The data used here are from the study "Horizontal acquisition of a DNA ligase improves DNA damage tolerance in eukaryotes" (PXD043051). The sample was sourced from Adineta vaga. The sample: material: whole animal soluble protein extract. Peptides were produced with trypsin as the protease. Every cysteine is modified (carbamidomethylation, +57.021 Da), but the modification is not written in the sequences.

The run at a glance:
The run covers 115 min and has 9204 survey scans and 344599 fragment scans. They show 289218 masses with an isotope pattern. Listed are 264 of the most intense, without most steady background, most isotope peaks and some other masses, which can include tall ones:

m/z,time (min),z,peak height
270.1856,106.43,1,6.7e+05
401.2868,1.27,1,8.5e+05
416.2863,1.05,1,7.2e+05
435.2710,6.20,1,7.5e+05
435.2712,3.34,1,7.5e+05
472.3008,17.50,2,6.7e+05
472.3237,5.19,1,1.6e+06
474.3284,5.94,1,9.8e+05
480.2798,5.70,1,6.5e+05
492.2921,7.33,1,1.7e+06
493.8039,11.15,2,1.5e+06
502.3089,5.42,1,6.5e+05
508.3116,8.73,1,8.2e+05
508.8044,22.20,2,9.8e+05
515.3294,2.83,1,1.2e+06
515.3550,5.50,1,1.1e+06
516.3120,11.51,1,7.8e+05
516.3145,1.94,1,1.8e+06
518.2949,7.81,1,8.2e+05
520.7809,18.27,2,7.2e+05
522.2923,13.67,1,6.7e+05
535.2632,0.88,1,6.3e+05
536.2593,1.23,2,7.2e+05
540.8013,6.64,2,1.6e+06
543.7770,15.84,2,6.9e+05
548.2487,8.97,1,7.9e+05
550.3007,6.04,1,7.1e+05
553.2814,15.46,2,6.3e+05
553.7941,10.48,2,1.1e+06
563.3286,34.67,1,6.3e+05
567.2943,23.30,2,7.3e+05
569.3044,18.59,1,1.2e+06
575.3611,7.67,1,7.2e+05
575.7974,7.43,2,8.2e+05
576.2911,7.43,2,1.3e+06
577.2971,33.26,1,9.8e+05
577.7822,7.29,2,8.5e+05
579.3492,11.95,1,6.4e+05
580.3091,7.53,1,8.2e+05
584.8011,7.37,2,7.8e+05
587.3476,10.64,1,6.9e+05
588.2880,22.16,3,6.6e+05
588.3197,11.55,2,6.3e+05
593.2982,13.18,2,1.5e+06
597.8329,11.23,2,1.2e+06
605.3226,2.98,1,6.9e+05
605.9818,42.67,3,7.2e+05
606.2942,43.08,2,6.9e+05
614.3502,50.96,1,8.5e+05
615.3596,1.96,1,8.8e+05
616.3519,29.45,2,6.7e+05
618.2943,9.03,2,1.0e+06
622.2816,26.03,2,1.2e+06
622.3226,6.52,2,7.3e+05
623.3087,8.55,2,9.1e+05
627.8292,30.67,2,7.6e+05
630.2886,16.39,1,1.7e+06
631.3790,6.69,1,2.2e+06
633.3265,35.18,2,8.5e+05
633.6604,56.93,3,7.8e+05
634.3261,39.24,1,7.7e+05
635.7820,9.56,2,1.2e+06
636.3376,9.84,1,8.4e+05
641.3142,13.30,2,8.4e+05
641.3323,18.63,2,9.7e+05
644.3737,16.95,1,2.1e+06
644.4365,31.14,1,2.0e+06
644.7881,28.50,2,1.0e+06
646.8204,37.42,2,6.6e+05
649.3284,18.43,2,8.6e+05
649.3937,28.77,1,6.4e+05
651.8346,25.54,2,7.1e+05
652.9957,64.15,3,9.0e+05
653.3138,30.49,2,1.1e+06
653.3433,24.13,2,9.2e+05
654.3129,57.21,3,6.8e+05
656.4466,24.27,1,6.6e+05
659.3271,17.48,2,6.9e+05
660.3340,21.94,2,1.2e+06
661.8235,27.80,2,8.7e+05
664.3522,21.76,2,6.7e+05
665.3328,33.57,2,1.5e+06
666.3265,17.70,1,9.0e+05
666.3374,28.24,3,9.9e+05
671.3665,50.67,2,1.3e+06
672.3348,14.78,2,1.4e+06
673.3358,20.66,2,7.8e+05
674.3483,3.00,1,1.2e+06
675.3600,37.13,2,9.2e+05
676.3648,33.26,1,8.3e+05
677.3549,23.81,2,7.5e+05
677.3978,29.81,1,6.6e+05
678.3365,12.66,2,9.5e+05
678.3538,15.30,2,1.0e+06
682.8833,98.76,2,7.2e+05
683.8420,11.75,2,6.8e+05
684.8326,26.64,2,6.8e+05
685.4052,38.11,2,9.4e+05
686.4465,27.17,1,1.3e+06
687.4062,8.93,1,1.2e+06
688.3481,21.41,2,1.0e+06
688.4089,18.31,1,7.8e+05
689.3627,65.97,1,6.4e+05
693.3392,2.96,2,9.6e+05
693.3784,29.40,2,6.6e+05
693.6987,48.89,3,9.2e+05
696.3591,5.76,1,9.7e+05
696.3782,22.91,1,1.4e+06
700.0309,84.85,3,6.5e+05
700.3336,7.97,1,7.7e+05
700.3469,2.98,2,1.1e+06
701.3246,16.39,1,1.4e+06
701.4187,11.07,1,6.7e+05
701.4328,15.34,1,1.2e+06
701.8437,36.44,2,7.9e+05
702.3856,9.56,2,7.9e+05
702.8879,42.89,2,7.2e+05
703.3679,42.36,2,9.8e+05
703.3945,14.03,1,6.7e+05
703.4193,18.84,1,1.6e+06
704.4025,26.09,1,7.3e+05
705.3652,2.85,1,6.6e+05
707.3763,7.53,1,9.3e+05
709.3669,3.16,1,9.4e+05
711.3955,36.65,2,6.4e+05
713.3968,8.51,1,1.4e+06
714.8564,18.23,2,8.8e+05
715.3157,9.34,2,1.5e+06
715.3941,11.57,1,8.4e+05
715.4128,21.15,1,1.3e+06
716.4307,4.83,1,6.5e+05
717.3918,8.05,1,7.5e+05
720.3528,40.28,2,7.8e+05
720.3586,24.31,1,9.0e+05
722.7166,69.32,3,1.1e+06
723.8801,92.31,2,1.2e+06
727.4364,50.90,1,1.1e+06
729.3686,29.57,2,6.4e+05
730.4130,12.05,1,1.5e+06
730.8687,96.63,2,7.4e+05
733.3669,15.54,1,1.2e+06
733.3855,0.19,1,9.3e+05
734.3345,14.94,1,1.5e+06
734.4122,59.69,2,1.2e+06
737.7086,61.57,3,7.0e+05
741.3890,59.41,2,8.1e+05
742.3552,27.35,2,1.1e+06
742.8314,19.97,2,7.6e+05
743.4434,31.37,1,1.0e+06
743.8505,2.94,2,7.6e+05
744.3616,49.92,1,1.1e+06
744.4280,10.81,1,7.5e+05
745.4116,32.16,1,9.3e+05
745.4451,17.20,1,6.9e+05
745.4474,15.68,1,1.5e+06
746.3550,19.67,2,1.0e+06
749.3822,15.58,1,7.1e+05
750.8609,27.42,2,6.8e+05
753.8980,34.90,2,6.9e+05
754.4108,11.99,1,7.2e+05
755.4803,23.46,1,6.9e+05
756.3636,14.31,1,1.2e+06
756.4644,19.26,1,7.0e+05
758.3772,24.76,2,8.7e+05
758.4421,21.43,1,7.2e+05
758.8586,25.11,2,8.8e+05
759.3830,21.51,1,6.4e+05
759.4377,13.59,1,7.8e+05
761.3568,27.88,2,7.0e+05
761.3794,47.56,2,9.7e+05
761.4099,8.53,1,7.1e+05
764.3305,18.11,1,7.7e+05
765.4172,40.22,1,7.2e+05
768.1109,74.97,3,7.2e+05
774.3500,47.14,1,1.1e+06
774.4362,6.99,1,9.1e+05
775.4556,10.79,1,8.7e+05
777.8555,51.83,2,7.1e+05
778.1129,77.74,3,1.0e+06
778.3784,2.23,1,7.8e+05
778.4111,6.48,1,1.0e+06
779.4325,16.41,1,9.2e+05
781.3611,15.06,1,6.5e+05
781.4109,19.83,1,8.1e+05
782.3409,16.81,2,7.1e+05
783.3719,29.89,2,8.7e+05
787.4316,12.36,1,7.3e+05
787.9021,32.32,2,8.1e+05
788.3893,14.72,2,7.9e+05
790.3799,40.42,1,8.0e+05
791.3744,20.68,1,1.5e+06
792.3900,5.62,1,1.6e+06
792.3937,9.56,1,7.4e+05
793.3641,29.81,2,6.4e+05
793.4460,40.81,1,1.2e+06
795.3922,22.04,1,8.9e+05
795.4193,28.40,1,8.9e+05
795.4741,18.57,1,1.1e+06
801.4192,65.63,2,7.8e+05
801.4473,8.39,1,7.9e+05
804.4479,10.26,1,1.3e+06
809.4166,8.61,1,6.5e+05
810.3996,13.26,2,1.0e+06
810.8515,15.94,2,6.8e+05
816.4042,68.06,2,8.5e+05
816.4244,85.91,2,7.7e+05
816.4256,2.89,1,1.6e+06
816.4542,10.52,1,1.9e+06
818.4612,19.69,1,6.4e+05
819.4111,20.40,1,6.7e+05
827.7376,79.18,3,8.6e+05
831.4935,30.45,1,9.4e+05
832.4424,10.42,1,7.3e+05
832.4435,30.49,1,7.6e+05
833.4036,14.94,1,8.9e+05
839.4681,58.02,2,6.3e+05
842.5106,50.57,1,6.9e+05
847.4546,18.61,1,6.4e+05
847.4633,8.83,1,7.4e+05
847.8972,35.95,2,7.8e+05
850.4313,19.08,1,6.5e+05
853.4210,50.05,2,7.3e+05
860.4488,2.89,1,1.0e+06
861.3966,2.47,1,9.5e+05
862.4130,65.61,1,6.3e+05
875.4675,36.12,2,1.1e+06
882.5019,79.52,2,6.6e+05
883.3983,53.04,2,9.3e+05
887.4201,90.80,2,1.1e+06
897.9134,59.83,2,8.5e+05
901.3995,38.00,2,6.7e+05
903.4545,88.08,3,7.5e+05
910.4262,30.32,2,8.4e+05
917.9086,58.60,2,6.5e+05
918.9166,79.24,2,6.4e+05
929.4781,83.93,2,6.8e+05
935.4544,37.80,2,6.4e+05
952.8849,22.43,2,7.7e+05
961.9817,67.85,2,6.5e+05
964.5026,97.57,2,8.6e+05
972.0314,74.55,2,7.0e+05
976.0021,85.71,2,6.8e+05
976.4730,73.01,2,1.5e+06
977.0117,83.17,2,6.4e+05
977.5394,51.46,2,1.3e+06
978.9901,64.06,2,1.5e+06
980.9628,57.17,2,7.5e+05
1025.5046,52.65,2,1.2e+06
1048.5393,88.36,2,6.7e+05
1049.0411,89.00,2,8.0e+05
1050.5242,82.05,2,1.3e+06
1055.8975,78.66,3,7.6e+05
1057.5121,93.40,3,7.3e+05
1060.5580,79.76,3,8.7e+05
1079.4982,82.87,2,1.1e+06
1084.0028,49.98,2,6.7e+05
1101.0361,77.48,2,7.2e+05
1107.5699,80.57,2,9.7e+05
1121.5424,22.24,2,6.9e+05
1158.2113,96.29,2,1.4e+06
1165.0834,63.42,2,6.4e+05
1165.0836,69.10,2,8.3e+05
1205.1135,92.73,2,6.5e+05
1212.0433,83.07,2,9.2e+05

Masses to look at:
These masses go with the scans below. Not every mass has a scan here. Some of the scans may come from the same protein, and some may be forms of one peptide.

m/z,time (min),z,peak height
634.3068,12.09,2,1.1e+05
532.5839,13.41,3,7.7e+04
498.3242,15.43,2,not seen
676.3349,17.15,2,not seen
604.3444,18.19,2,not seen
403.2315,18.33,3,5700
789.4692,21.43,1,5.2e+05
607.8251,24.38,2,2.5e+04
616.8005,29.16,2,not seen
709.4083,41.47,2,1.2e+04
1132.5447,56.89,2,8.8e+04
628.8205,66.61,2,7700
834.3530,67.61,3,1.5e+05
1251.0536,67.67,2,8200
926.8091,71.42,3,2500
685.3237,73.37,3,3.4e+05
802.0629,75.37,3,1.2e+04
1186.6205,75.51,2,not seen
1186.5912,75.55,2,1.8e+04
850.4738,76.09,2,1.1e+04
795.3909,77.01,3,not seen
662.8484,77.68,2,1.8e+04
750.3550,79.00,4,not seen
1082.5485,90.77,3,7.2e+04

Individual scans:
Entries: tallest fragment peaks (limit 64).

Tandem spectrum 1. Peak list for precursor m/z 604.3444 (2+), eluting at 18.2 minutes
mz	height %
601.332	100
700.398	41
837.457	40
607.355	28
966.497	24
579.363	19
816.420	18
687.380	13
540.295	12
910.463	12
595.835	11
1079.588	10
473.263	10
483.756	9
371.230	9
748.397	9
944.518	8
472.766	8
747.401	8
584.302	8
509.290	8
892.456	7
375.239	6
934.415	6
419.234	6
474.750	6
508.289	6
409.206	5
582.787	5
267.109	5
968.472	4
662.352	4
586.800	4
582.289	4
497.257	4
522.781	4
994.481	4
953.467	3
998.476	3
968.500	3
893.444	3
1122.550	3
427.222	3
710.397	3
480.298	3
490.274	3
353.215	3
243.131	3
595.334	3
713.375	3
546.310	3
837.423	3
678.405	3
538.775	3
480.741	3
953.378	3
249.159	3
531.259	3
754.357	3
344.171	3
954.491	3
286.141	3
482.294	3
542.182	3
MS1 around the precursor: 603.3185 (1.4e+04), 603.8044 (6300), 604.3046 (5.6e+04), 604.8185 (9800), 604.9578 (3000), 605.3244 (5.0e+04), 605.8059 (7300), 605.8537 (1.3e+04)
Proposed sequence: KLEHVPELSR
How sure: 0.99
Peaks accounted for:
267.109,int EH
353.215,b3-H2O
371.230,b3
375.239,y3
419.234,y7^2
427.222,int PELS
474.750,y8-H2O^2
483.756,y8^2
490.274,b4-H2O
508.289,b4
540.295,y9^2
579.363,a5
584.302,y5-NH3
595.334,precursor-H2O^2
595.835,precursor-NH3^2
601.332,y5
607.355,b5
687.380,b6-NH3
700.398,y6
816.420,b7-NH3
837.457,y7
966.497,y8
1079.588,y9

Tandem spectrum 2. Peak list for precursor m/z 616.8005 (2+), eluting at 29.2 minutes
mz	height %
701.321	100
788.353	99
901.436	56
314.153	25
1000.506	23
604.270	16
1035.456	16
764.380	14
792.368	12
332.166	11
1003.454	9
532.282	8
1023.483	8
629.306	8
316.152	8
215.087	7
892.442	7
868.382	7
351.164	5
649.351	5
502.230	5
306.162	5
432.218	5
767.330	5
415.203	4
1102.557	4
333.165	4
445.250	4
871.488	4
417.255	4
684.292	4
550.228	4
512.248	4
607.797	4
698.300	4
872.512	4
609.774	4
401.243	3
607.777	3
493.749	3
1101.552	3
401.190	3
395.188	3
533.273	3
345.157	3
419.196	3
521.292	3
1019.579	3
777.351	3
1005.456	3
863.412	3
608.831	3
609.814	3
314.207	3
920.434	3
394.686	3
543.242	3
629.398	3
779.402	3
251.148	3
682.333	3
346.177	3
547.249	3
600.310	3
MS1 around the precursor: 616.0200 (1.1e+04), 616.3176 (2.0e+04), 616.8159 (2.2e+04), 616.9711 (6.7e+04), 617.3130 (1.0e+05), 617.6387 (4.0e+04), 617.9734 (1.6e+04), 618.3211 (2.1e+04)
Proposed sequence: MTVLSPGDEQR
How sure: 0.99
Peaks accounted for:
215.087,b2-H2O
314.153,b3-H2O
314.207,int TVL
332.166,b3
351.164,y6^2
394.686,y7^2
401.243,int TVLS
417.255,a4
432.218,y3
445.250,b4
532.282,b5
547.249,y4
604.270,y5
607.797,precursor-H2O^2
684.292,y6-NH3
701.321,y6
788.353,y7
901.436,y8
1000.506,y9
1101.552,y10
1102.557,y10 iso1

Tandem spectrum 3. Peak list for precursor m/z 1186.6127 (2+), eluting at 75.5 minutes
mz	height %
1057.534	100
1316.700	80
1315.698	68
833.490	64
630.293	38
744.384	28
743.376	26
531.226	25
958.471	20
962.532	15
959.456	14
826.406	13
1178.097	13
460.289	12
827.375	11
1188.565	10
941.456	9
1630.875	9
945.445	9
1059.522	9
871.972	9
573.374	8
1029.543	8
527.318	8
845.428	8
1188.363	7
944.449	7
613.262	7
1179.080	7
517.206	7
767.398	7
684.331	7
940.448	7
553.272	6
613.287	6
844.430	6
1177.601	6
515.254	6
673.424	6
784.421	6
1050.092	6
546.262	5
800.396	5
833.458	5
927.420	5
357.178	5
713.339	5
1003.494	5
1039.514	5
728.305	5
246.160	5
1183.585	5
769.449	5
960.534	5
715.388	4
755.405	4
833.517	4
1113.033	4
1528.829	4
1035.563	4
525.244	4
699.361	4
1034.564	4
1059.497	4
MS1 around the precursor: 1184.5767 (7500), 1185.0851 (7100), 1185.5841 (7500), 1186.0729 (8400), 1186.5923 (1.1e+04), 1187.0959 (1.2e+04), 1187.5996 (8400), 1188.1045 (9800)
Proposed sequence: ICQEVITNVPNAAEPYLTIAR
How sure: 0.99
Peaks accounted for:
246.160,y2
357.178,int QEV
460.289,y4
517.206,int CQEV
531.226,b4
573.374,y5
613.262,b5-NH3
630.293,b5
743.376,b6
826.406,b7-H2O
833.490,y7
844.430,b7
871.972,y16^2
940.448,b8-H2O
941.456,b8-NH3
958.471,b8
962.532,y8
1029.543,a9
1039.514,b9-H2O
1057.534,b9
1177.601,precursor-H2O^2
1178.097,precursor-NH3^2
1315.698,y12
1316.700,y12 iso1
1528.829,y14

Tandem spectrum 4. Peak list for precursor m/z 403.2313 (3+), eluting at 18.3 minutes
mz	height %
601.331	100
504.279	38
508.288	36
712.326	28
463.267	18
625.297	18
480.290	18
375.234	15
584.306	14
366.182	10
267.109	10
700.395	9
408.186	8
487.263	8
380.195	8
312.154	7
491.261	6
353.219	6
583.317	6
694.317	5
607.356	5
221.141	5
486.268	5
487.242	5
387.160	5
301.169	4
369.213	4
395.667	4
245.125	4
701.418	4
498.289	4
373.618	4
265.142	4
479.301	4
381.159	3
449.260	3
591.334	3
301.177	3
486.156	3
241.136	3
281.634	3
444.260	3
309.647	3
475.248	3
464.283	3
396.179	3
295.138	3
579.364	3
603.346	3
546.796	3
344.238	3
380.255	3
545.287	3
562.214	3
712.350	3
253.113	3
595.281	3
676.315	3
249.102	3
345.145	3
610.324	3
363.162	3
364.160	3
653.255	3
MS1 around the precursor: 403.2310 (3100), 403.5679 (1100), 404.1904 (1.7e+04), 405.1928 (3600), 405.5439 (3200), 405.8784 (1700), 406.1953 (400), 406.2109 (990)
Same neutral mass as scan 1, at another charge and at about the same time. Recurring here: scan 1's b4, b5, y3, y5 and y6.
Proposed sequence: KLEHVPELSR
How sure: 0.90
Peaks accounted for:
245.125,y2-NH3
267.109,int EH
301.169,y5^2
353.219,b3-H2O
375.234,y3
380.195,int LEH
480.290,a4
486.268,y4-H2O
491.261,b4-NH3
504.279,y4
508.288,b4
579.364,a5
583.317,y5-H2O
584.306,y5-NH3
601.331,y5
607.356,b5
700.395,y6

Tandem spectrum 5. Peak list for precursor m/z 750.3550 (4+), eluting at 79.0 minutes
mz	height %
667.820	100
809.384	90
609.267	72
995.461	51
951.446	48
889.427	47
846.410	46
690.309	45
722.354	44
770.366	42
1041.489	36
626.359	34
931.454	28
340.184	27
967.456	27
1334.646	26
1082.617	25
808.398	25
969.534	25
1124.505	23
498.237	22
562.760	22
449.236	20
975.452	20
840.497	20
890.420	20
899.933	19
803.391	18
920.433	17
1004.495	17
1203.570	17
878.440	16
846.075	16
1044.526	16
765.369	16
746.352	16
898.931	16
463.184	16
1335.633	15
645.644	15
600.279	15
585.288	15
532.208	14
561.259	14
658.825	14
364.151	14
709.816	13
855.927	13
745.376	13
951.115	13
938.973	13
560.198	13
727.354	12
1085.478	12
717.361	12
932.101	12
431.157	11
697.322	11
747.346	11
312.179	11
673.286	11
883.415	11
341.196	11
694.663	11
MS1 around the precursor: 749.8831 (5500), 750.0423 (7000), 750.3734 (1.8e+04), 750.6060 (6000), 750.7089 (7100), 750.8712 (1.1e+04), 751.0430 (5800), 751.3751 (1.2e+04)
Proposed sequence: FGEENIDIFHSEFVPLEWSICHHR
How sure: 0.95
Peaks accounted for:
312.179,y2
340.184,int PLE
364.151,int SEF
449.236,y3
463.184,b4
498.237,y7^2
560.198,b5-NH3
562.760,y8^2
609.267,y4
658.825,y10-H2O^2
667.820,y10^2
673.286,b6-NH3
690.309,b6
709.816,b12^2
717.361,y11^2
722.354,y5
770.366,y18^3
809.384,y6
846.075,y20^3
846.410,y13-H2O^2
890.420,y14-NH3^2
898.931,y14^2
932.101,y22^3
951.115,y23^3
967.456,y15^2
995.461,y7
1124.505,y8
1334.646,y10

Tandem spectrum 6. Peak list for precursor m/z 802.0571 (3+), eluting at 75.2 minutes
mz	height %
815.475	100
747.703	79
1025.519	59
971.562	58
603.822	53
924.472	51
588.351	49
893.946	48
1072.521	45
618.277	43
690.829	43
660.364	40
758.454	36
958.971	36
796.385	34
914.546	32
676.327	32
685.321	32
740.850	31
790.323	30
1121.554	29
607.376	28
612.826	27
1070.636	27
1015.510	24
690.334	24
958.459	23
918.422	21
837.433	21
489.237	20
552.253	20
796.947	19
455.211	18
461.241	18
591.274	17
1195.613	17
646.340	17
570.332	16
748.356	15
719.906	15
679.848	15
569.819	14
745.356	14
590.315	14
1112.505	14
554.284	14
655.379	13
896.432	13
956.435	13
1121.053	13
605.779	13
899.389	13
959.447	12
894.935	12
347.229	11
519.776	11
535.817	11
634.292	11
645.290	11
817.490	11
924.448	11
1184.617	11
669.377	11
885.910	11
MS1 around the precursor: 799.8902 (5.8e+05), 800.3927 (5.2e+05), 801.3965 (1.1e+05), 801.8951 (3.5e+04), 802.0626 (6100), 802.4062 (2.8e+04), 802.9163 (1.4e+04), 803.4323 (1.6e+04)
Proposed sequence: YPDIEGDKQYGITSDDLFSLK
How sure: 0.99
Peaks accounted for:
347.229,y3
455.211,int PDIE
461.241,a4
489.237,b4
607.376,y5
618.277,b5
679.848,y12^2
690.334,b12^2
740.850,b13^2
747.703,y20^3
790.323,b7
796.385,precursor-NH3^3
837.433,y7
893.946,y16^2
899.389,b16^2
918.422,b8
924.472,y8
958.459,y17^2
1025.519,y9
1072.521,y19^2
1121.053,y20^2
1121.554,y10-NH3
1195.613,y11

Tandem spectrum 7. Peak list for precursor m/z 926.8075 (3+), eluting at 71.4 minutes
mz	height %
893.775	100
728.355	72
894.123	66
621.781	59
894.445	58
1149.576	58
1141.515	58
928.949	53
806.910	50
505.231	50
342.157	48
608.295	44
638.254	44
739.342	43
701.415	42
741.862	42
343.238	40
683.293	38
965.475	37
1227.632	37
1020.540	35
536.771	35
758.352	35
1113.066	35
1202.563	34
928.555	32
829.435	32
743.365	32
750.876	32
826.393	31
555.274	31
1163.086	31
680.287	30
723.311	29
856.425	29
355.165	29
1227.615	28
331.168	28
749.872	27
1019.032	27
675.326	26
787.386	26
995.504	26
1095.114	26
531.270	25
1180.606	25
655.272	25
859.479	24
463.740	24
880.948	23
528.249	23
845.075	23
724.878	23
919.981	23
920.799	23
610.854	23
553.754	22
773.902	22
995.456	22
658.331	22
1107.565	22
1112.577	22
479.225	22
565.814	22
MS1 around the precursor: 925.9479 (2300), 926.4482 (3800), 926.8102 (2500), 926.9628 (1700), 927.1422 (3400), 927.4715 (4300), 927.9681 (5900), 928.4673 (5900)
Proposed sequence: not identified

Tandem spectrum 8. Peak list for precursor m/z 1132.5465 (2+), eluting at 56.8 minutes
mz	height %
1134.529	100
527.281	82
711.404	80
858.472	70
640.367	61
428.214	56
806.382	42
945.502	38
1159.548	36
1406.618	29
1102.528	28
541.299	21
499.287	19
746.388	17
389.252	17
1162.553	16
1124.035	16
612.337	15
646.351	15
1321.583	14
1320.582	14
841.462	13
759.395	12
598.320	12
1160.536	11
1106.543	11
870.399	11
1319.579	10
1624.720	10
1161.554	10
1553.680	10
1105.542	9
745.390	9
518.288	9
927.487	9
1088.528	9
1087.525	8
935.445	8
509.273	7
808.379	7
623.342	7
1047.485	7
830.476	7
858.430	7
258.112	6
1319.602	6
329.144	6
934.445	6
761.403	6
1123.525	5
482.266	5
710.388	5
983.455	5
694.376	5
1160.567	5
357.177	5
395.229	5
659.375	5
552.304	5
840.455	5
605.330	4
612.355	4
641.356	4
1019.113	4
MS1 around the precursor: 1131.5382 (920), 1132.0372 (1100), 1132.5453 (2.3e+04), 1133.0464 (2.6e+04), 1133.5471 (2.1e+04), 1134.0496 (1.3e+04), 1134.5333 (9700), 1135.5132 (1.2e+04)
Proposed sequence: unknown

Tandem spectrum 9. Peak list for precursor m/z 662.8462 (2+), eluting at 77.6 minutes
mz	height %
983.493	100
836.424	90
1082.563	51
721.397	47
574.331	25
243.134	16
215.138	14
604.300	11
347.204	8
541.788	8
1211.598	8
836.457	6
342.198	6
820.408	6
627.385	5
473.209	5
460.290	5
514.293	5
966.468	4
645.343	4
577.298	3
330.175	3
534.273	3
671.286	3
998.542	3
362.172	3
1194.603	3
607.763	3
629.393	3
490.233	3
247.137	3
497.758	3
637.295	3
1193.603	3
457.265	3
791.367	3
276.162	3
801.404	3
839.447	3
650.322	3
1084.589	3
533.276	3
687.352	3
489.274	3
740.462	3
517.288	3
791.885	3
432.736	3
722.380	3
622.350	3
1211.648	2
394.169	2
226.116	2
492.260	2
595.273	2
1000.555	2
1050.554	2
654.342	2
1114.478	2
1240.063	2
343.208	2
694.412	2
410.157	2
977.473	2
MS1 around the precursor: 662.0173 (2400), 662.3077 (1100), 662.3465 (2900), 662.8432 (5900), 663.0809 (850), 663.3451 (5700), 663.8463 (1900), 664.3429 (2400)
Proposed sequence: LEVFDFNLATR
How sure: 0.99
Peaks accounted for:
215.138,a2
243.134,b2
276.162,y2
330.175,y3-NH3
342.198,b3
347.204,y3
362.172,int VFD
460.290,y4
489.274,b4
490.233,int DFNL
492.260,y8^2
533.276,y9-NH3^2
541.788,y9^2
574.331,y5
604.300,b5
654.342,precursor-NH3^2
721.397,y6
836.424,y7
966.468,y8-NH3
983.493,y8
1082.563,y9
1193.603,y10-H2O
1194.603,y10-NH3
1211.598,y10

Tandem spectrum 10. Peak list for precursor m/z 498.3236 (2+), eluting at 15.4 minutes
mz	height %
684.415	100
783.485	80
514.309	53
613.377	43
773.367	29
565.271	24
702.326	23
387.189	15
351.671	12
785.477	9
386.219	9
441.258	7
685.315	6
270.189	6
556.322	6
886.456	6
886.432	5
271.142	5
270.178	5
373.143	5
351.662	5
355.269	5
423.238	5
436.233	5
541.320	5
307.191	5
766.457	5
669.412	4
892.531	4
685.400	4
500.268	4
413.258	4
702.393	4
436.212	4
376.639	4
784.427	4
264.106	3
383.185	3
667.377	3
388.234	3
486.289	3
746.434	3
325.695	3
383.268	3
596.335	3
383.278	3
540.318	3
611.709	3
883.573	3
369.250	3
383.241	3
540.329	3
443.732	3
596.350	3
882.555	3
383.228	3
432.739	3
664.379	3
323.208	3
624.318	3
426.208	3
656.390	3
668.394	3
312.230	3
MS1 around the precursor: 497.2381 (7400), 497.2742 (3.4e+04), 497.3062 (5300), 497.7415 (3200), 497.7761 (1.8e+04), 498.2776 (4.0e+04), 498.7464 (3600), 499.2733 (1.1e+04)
Proposed sequence: IVVAVGGRPK
How sure: 0.99
Peaks accounted for:
307.191,y6^2
312.230,b3
355.269,a4
369.250,int VVAV
383.241,y3-NH3
383.268,b4
514.309,y5
596.350,y6-NH3
613.377,y6
684.415,y7
766.457,y8-NH3
783.485,y8
882.555,y9

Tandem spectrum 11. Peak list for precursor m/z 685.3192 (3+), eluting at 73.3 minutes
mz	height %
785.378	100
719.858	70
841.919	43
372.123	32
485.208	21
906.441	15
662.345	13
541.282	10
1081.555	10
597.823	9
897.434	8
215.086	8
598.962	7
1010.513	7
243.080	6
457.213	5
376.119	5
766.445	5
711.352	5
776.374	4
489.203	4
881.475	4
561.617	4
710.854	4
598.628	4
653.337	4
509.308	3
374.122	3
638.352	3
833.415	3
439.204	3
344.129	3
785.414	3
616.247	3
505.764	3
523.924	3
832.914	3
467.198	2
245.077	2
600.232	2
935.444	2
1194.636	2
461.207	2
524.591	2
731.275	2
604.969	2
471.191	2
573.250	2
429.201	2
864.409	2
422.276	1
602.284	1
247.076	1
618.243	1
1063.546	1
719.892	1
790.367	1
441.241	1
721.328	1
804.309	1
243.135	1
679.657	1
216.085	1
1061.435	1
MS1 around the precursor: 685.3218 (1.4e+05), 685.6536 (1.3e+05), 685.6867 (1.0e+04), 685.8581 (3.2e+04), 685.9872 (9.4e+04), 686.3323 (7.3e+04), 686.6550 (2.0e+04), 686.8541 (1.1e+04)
Proposed sequence: no peptide assigned

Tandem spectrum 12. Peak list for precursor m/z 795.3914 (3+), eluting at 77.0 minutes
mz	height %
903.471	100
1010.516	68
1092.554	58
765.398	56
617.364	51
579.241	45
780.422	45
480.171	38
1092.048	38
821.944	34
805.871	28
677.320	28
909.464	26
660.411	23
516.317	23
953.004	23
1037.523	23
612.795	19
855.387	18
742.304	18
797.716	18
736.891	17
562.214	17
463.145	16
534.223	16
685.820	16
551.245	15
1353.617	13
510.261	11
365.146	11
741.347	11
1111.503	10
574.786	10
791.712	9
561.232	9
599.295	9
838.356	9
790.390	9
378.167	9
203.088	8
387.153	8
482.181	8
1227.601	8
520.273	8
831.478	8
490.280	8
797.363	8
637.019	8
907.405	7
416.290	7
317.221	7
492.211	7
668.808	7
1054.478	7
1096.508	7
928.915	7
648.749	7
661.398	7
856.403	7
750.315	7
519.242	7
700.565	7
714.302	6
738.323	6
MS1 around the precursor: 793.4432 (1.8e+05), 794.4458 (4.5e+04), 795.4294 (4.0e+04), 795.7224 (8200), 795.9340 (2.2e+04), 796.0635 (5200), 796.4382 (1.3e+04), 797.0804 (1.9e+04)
Proposed sequence: SNYDVYIGRPSDWGNPFVIGK
How sure: 0.98
Peaks accounted for:
317.221,y3
365.146,b3
378.167,int YDV
416.290,y4
463.145,b4-NH3
480.171,b4
490.280,int YIGR
492.211,int NYDV
551.245,a5
561.232,b5-H2O
562.214,b5-NH3
579.241,b5
660.411,y6
736.891,y13^2
742.304,b6
765.398,y14^2
797.363,b14-NH3^2
805.871,b14^2
821.944,y15^2
831.478,y8
838.356,b7-NH3
855.387,b7
903.471,y16^2
953.004,y17^2
1010.516,y18^2
1092.048,y19^2
1092.554,y19^2 iso1

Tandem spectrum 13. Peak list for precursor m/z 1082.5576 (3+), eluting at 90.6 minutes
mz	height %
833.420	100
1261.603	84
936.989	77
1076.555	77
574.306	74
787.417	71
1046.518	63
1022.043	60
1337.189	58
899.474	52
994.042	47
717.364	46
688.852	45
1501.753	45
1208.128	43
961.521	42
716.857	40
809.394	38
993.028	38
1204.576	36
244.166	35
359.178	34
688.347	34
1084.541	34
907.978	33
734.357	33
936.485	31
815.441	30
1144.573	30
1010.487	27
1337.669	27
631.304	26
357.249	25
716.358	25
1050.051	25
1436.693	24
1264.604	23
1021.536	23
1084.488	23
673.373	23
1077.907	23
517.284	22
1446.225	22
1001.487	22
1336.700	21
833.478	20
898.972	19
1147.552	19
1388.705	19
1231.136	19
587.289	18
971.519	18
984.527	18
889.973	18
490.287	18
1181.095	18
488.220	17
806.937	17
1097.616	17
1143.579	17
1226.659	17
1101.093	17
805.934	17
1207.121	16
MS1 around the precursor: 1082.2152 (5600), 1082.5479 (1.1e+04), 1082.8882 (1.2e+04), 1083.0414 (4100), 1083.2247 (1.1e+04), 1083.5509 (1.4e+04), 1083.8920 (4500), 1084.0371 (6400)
Proposed sequence: VCVLDFVKPTPIGTTWGLGGTCVNVGCIPK
How sure: 0.99
Peaks accounted for:
244.166,y2
357.249,y3
359.178,b3
488.220,int CVLD
517.284,y4
574.306,y5
587.289,b5
631.304,y12^2
673.373,y6
716.358,y14^2
716.857,y14^2 iso1
717.364,y14^2 iso2
734.357,b6
787.417,y7
805.934,b15-H2O^2
809.394,y15^2
833.420,b7
898.972,b16-H2O^2
899.474,b16-NH3^2
907.978,b16^2
936.485,b17^2
961.521,b8
984.527,b18-NH3^2
993.028,b18^2
1021.536,b19^2
1046.518,y9
1050.051,b20^2
1076.555,precursor-H2O^3
1147.552,y10
1204.576,y11
1207.121,y23^2
1261.603,y12
1336.700,b25^2
1436.693,b27-NH3^2
1501.753,b28^2

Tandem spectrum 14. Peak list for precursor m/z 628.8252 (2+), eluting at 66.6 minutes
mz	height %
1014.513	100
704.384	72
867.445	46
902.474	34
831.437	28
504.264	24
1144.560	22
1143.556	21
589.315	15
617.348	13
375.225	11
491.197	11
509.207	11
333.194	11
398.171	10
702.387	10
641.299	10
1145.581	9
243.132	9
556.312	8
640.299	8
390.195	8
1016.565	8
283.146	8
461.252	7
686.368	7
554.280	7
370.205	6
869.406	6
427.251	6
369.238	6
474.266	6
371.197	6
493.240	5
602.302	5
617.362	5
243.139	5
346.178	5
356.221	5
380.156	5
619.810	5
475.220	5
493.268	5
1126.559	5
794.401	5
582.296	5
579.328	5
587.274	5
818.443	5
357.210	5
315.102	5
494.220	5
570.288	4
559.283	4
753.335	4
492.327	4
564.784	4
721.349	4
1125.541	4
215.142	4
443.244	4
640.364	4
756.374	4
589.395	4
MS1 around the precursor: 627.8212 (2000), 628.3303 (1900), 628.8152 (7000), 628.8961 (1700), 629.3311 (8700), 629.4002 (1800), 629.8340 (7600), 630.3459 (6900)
Proposed sequence: IEFYSIELDK
How sure: 0.99
Peaks accounted for:
215.142,a2
243.132,b2
357.210,y3-H2O
375.225,y3
390.195,b3
398.171,int FYS
504.264,y4
617.348,y5
619.810,precursor-H2O^2
640.299,b5
686.368,y6-H2O
704.384,y6
867.445,y7
1014.513,y8
1125.541,y9-H2O
1143.556,y9
1144.560,y9 iso1

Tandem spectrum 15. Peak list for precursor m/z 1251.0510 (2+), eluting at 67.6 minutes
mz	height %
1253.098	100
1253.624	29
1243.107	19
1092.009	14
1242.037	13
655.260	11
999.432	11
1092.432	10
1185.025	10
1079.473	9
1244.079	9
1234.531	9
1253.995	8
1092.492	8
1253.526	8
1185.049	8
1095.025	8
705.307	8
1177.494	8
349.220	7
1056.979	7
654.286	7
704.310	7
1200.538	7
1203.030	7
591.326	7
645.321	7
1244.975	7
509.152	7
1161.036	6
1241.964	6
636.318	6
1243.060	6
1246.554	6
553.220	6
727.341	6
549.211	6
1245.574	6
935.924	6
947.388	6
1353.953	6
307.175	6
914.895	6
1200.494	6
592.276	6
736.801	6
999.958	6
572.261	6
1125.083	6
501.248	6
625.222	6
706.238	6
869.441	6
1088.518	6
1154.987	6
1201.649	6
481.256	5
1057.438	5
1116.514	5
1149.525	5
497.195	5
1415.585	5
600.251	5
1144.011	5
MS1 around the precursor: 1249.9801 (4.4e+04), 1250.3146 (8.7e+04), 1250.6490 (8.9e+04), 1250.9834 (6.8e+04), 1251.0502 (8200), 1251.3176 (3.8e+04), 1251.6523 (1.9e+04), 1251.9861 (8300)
Proposed sequence: IACWCKPEACHGDVLAEIADAD
How sure: 0.40
Alternatives: IACWCKPEACHGDVLAELADAD, probability 0.15
Peaks accounted for (first sequence):
704.310,y7
999.432,b17^2
1088.518,y11
1116.514,b9
1242.037,precursor-H2O^2

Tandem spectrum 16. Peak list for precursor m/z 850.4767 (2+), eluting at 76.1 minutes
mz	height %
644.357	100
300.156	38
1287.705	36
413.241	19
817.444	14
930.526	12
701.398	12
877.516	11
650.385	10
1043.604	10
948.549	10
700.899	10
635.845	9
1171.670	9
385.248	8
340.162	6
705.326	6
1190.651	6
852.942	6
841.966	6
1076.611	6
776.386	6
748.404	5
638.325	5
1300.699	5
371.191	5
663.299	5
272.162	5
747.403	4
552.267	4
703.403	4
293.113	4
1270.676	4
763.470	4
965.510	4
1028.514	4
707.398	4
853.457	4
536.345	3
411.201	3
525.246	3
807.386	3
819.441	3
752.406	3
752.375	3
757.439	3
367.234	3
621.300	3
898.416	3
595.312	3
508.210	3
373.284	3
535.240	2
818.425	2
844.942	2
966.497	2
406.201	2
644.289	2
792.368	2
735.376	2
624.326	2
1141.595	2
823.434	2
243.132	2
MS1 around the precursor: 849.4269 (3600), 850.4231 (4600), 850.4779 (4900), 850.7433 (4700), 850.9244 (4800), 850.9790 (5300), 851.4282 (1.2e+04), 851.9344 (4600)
Proposed sequence: ADLLPNQANINYLLK
How sure: 0.99
Peaks accounted for:
272.162,a3
300.156,b3
340.162,int PNQ
373.284,y3
411.201,int PNQA
413.241,b4
525.246,int PNQAN
536.345,y4
624.326,b6
635.845,y11-NH3^2
638.325,int PNQANI
644.357,y11^2
650.385,y5
700.899,y12^2
701.398,y12^2 iso1
735.376,b7-NH3
752.406,b7
757.439,y13^2
763.470,y6
823.434,b8
841.966,precursor-NH3^2
877.516,y7
948.549,y8
1076.611,y9
1190.651,y10
1270.676,y11-NH3
1287.705,y11

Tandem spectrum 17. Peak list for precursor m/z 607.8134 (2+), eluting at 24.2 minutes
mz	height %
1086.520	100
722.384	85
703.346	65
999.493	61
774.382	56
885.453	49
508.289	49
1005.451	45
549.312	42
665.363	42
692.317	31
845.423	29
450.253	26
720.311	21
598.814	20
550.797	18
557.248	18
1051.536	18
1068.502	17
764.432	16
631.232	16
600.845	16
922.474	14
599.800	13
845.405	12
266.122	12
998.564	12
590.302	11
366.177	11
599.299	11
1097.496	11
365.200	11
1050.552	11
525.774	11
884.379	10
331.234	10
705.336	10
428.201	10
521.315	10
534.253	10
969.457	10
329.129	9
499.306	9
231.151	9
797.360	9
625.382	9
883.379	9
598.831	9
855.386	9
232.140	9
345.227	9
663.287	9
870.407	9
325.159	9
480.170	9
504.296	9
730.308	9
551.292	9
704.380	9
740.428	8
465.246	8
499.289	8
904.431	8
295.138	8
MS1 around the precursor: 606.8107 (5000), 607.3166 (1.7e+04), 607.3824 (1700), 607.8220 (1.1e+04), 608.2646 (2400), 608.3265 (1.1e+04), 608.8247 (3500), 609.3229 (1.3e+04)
Proposed sequence: KSNYDVYIGR
How sure: 0.99
Peaks accounted for:
232.140,y2
345.227,y3
480.170,int SNYD
508.289,y4
598.814,precursor-H2O^2
599.299,precursor-NH3^2
599.800,precursor-NH3^2 iso1
704.380,y6-H2O
722.384,y6
870.407,b7
885.453,y7
999.493,y8
1068.502,y9-H2O
1086.520,y9

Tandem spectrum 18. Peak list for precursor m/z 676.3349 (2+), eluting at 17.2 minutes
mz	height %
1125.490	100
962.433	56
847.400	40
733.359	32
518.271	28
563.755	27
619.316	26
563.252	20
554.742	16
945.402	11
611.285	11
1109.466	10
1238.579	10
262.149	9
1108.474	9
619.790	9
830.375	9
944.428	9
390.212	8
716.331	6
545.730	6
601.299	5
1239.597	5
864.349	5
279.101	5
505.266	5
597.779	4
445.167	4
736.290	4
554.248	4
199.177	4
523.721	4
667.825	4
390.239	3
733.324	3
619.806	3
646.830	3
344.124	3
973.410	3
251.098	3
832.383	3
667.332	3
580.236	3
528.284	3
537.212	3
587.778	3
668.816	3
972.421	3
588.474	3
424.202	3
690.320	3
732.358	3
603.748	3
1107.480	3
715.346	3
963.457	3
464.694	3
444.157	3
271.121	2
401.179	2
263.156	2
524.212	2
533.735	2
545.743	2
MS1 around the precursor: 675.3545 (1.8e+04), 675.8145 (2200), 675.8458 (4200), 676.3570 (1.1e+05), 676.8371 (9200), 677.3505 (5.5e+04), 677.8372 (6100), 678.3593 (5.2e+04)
Proposed sequence: IIYDNNTQQSR
How sure: 0.99
Peaks accounted for:
199.177,a2
262.149,y2
279.101,int YD
390.212,y3
390.239,b3
424.202,y7^2
445.167,int DNNT
505.266,b4
518.271,y4
554.248,y9-H2O^2
554.742,y9-NH3^2
563.252,y9^2
563.755,y9^2 iso1
601.299,b5-H2O
611.285,y10-NH3^2
619.316,b5
619.790,y10^2
667.332,precursor-H2O^2
667.825,precursor-NH3^2
715.346,b6-H2O
716.331,b6-NH3
733.359,b6
830.375,y7-NH3
847.400,y7
944.428,y8-H2O
945.402,y8-NH3
962.433,y8
1107.480,y9-H2O
1108.474,y9-NH3
1125.490,y9
1238.579,y10

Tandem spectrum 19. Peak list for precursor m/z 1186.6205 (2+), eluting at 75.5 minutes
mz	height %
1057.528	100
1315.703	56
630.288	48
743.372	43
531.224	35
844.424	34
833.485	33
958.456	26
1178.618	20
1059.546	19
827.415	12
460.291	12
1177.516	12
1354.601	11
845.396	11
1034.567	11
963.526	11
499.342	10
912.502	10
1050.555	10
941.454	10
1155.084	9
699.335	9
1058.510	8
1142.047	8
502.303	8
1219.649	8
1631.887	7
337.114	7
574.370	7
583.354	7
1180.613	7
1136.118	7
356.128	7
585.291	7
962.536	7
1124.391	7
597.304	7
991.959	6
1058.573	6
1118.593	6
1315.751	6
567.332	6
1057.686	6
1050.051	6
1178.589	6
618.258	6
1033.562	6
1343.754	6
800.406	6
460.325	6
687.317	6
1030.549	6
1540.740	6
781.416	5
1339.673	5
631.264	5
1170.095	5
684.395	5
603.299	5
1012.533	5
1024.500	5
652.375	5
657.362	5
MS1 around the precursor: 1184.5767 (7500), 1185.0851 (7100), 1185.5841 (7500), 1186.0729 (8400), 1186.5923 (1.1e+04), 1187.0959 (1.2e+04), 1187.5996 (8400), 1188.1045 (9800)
Same precursor as scan 3 and at about the same time. Recurring here: scan 3's b6, b7, b8, b9, y4, y7, y8 and y12.
Proposed sequence: ICQEVITNVPNAAEPYLTIAR
How sure: 0.99
Peaks accounted for:
460.291,y4
531.224,b4
630.288,b5
743.372,b6
833.485,y7
844.424,b7
912.502,y17-H2O^2
941.454,b8-NH3
958.456,b8
962.536,y8
1033.562,y9
1050.051,y19^2
1050.555,y19^2 iso1
1057.528,b9
1315.703,y12
1339.673,b12

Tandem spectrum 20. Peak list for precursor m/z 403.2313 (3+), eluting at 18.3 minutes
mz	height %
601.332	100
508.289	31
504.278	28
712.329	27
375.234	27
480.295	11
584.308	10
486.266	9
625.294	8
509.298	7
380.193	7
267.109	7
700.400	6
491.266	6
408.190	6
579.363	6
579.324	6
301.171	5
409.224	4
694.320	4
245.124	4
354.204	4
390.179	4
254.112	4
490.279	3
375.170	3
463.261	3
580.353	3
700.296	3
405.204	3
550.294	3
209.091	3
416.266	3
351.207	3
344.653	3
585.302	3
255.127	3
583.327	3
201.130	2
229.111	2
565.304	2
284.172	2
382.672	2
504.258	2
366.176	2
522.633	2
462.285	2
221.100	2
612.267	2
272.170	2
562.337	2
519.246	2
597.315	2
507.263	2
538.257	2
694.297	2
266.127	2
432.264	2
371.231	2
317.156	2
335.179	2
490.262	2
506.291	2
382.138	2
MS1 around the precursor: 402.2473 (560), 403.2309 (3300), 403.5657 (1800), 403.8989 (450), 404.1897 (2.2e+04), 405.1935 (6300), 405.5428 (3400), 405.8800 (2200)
The same precursor as scan 4 and at about the same time. The peaks in common include scan 4's b4, y3, y4, y5, y5^2 and y6.
Proposed sequence: KLEHVPELSR
How sure: 0.99
Peaks accounted for:
245.124,y2-NH3
267.109,int EH
301.171,y5^2
354.204,b3-NH3
366.176,int EHV
371.231,b3
375.234,y3
380.193,int LEH
480.295,a4
486.266,y4-H2O
490.279,b4-H2O
491.266,b4-NH3
504.278,y4
508.289,b4
583.327,y5-H2O
584.308,y5-NH3
601.332,y5
700.400,y6

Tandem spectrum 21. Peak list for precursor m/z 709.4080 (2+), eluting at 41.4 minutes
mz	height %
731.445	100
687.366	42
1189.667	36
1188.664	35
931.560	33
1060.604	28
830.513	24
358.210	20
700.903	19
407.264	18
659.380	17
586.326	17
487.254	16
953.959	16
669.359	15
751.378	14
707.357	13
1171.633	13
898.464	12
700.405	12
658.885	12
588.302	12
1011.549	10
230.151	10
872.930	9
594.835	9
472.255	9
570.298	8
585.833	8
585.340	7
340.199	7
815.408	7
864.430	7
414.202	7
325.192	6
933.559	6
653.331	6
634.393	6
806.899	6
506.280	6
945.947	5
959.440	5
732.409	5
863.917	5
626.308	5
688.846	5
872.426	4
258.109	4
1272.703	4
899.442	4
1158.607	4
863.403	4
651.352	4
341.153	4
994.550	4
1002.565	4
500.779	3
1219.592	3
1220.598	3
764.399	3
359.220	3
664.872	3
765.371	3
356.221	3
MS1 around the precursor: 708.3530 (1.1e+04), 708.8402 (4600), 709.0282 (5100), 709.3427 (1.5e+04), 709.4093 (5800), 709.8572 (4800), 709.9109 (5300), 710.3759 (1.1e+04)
Proposed sequence: TKQETVPNIFIK
How sure: 0.99
Peaks accounted for:
230.151,b2
258.109,int QE
340.199,b3-H2O
358.210,b3
407.264,y3
472.255,int PNIF
487.254,b4
506.280,b9^2
585.340,int PNIFI
585.833,y10-H2O^2
586.326,y10-NH3^2
588.302,b5
594.835,y10^2
634.393,y5
658.885,y11^2
659.380,y11^2 iso1
669.359,b6-H2O
687.366,b6
700.405,precursor-H2O^2
700.903,precursor-NH3^2
731.445,y6
830.513,y7
898.464,b8
931.560,y8
1011.549,b9
1060.604,y9
1158.607,b10
1171.633,y10-NH3
1188.664,y10
1189.667,y10 iso1

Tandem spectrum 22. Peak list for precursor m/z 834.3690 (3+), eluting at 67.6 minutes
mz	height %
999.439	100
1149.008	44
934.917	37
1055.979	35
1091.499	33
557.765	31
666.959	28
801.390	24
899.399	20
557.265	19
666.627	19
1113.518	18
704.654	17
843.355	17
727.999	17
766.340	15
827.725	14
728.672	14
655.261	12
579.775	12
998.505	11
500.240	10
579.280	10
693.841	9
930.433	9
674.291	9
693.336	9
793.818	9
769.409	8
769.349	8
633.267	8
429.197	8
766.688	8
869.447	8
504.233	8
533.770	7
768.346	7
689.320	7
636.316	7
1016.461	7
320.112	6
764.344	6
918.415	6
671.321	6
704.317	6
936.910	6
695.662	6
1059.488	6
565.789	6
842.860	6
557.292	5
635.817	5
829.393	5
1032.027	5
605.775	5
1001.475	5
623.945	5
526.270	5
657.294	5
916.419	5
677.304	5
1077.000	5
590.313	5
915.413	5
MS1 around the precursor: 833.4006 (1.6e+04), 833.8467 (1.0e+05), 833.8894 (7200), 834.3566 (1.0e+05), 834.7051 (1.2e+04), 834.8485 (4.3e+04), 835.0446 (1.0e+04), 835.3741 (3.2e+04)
Proposed sequence: IACWCKPEACHGDVLAEIADAD
How sure: 0.65
Alternatives: IACWCKPEACHGDVLAELADAD, probability 0.25
Peaks accounted for (first sequence):
320.112,y3
429.197,int EIAD
504.233,y5
633.267,y6
704.317,y7
842.860,b14^2
899.399,b15^2
916.419,b7
934.917,b16^2
999.439,b17^2
1055.979,b18^2
1091.499,b19^2
1149.008,b20^2

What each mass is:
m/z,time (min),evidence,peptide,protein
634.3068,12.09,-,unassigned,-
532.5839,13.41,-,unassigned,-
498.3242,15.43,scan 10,IVVAVGGRPK,thioredoxin-disulfide reductase (NADPH) (A0A814NVB8)
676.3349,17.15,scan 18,IIYDNNTQQSR,RRM domain-containing protein (A0A815Y802)
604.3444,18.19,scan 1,KLEHVPELSR,Uncharacterized protein (A0A814R1E6)
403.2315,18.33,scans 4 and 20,KLEHVPELSR,Uncharacterized protein (A0A814R1E6)
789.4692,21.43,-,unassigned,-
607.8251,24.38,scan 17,KSNYDVYIGR,RRM domain-containing protein (A0A815Y802)
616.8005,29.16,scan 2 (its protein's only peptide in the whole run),MTVLSPGDEQR,Cupin type-1 domain-containing protein (A0A813WCJ9) (rests on one peptide)
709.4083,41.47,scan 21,TKQETVPNIFIK,a variant or close relative of thioredoxin-disulfide reductase (NADPH) (A0A814NVB8)
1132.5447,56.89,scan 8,unassigned,-
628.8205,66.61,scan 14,IEFYSIELDK,thioredoxin-disulfide reductase (NADPH) (A0A814NVB8)
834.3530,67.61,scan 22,IACWCKPEACHGDVLAEIADAD (I or L uncertain),RRM domain-containing protein (A0A815Y802)
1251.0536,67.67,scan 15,IACWCKPEACHGDVLAEIADAD (only a guess),"RRM domain-containing protein (A0A815Y802), if the peptide is right"
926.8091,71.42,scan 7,unassigned,-
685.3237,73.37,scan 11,unassigned,-
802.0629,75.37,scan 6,YPDIEGDKQYGITSDDLFSLK,thioredoxin-disulfide reductase (NADPH) (A0A814NVB8)
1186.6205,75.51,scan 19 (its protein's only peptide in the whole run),ICQEVITNVPNAAEPYLTIAR,General transcription factor 3C polypeptide 3 (A0A814KML9) (rests on one peptide)
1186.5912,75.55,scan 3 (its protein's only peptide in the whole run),ICQEVITNVPNAAEPYLTIAR,General transcription factor 3C polypeptide 3 (A0A814KML9) (rests on one peptide)
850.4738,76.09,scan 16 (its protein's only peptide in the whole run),ADLLPNQANINYLLK,Uncharacterized protein (A0A815Z700) (rests on one peptide)
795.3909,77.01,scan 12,SNYDVYIGRPSDWGNPFVIGK,RRM domain-containing protein (A0A815Y802)
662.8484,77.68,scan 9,LEVFDFNLATR,Uncharacterized protein (A0A814R1E6)
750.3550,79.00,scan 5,FGEENIDIFHSEFVPLEWSICHHR,thioredoxin-disulfide reductase (NADPH) (A0A814NVB8)
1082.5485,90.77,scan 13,VCVLDFVKPTPIGTTWGLGGTCVNVGCIPK,thioredoxin-disulfide reductase (NADPH) (A0A814NVB8)

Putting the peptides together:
- Scans 1, 4, 9 and 20: 2 peptides of Uncharacterized protein (EDS130_LOCUS21393, A0A814R1E6, Adineta ricciae). These scans cover residues 45-54 and 228-238 of its 316 residues.
- Scans 5, 6, 10, 13, 14 and 21: 6 peptides of thioredoxin-disulfide reductase (NADPH) (EDS130_LOCUS14110, A0A814NVB8, Adineta ricciae) or of its close relatives.
- Scans 12, 17, 18 and 22: 4 peptides of RRM domain-containing protein (BJG266_LOCUS47395, A0A815Y802, Adineta steineri). These scans cover residues 58-68, 147-168 and 202-223 of its 223 residues. Scan 15 may belong here too.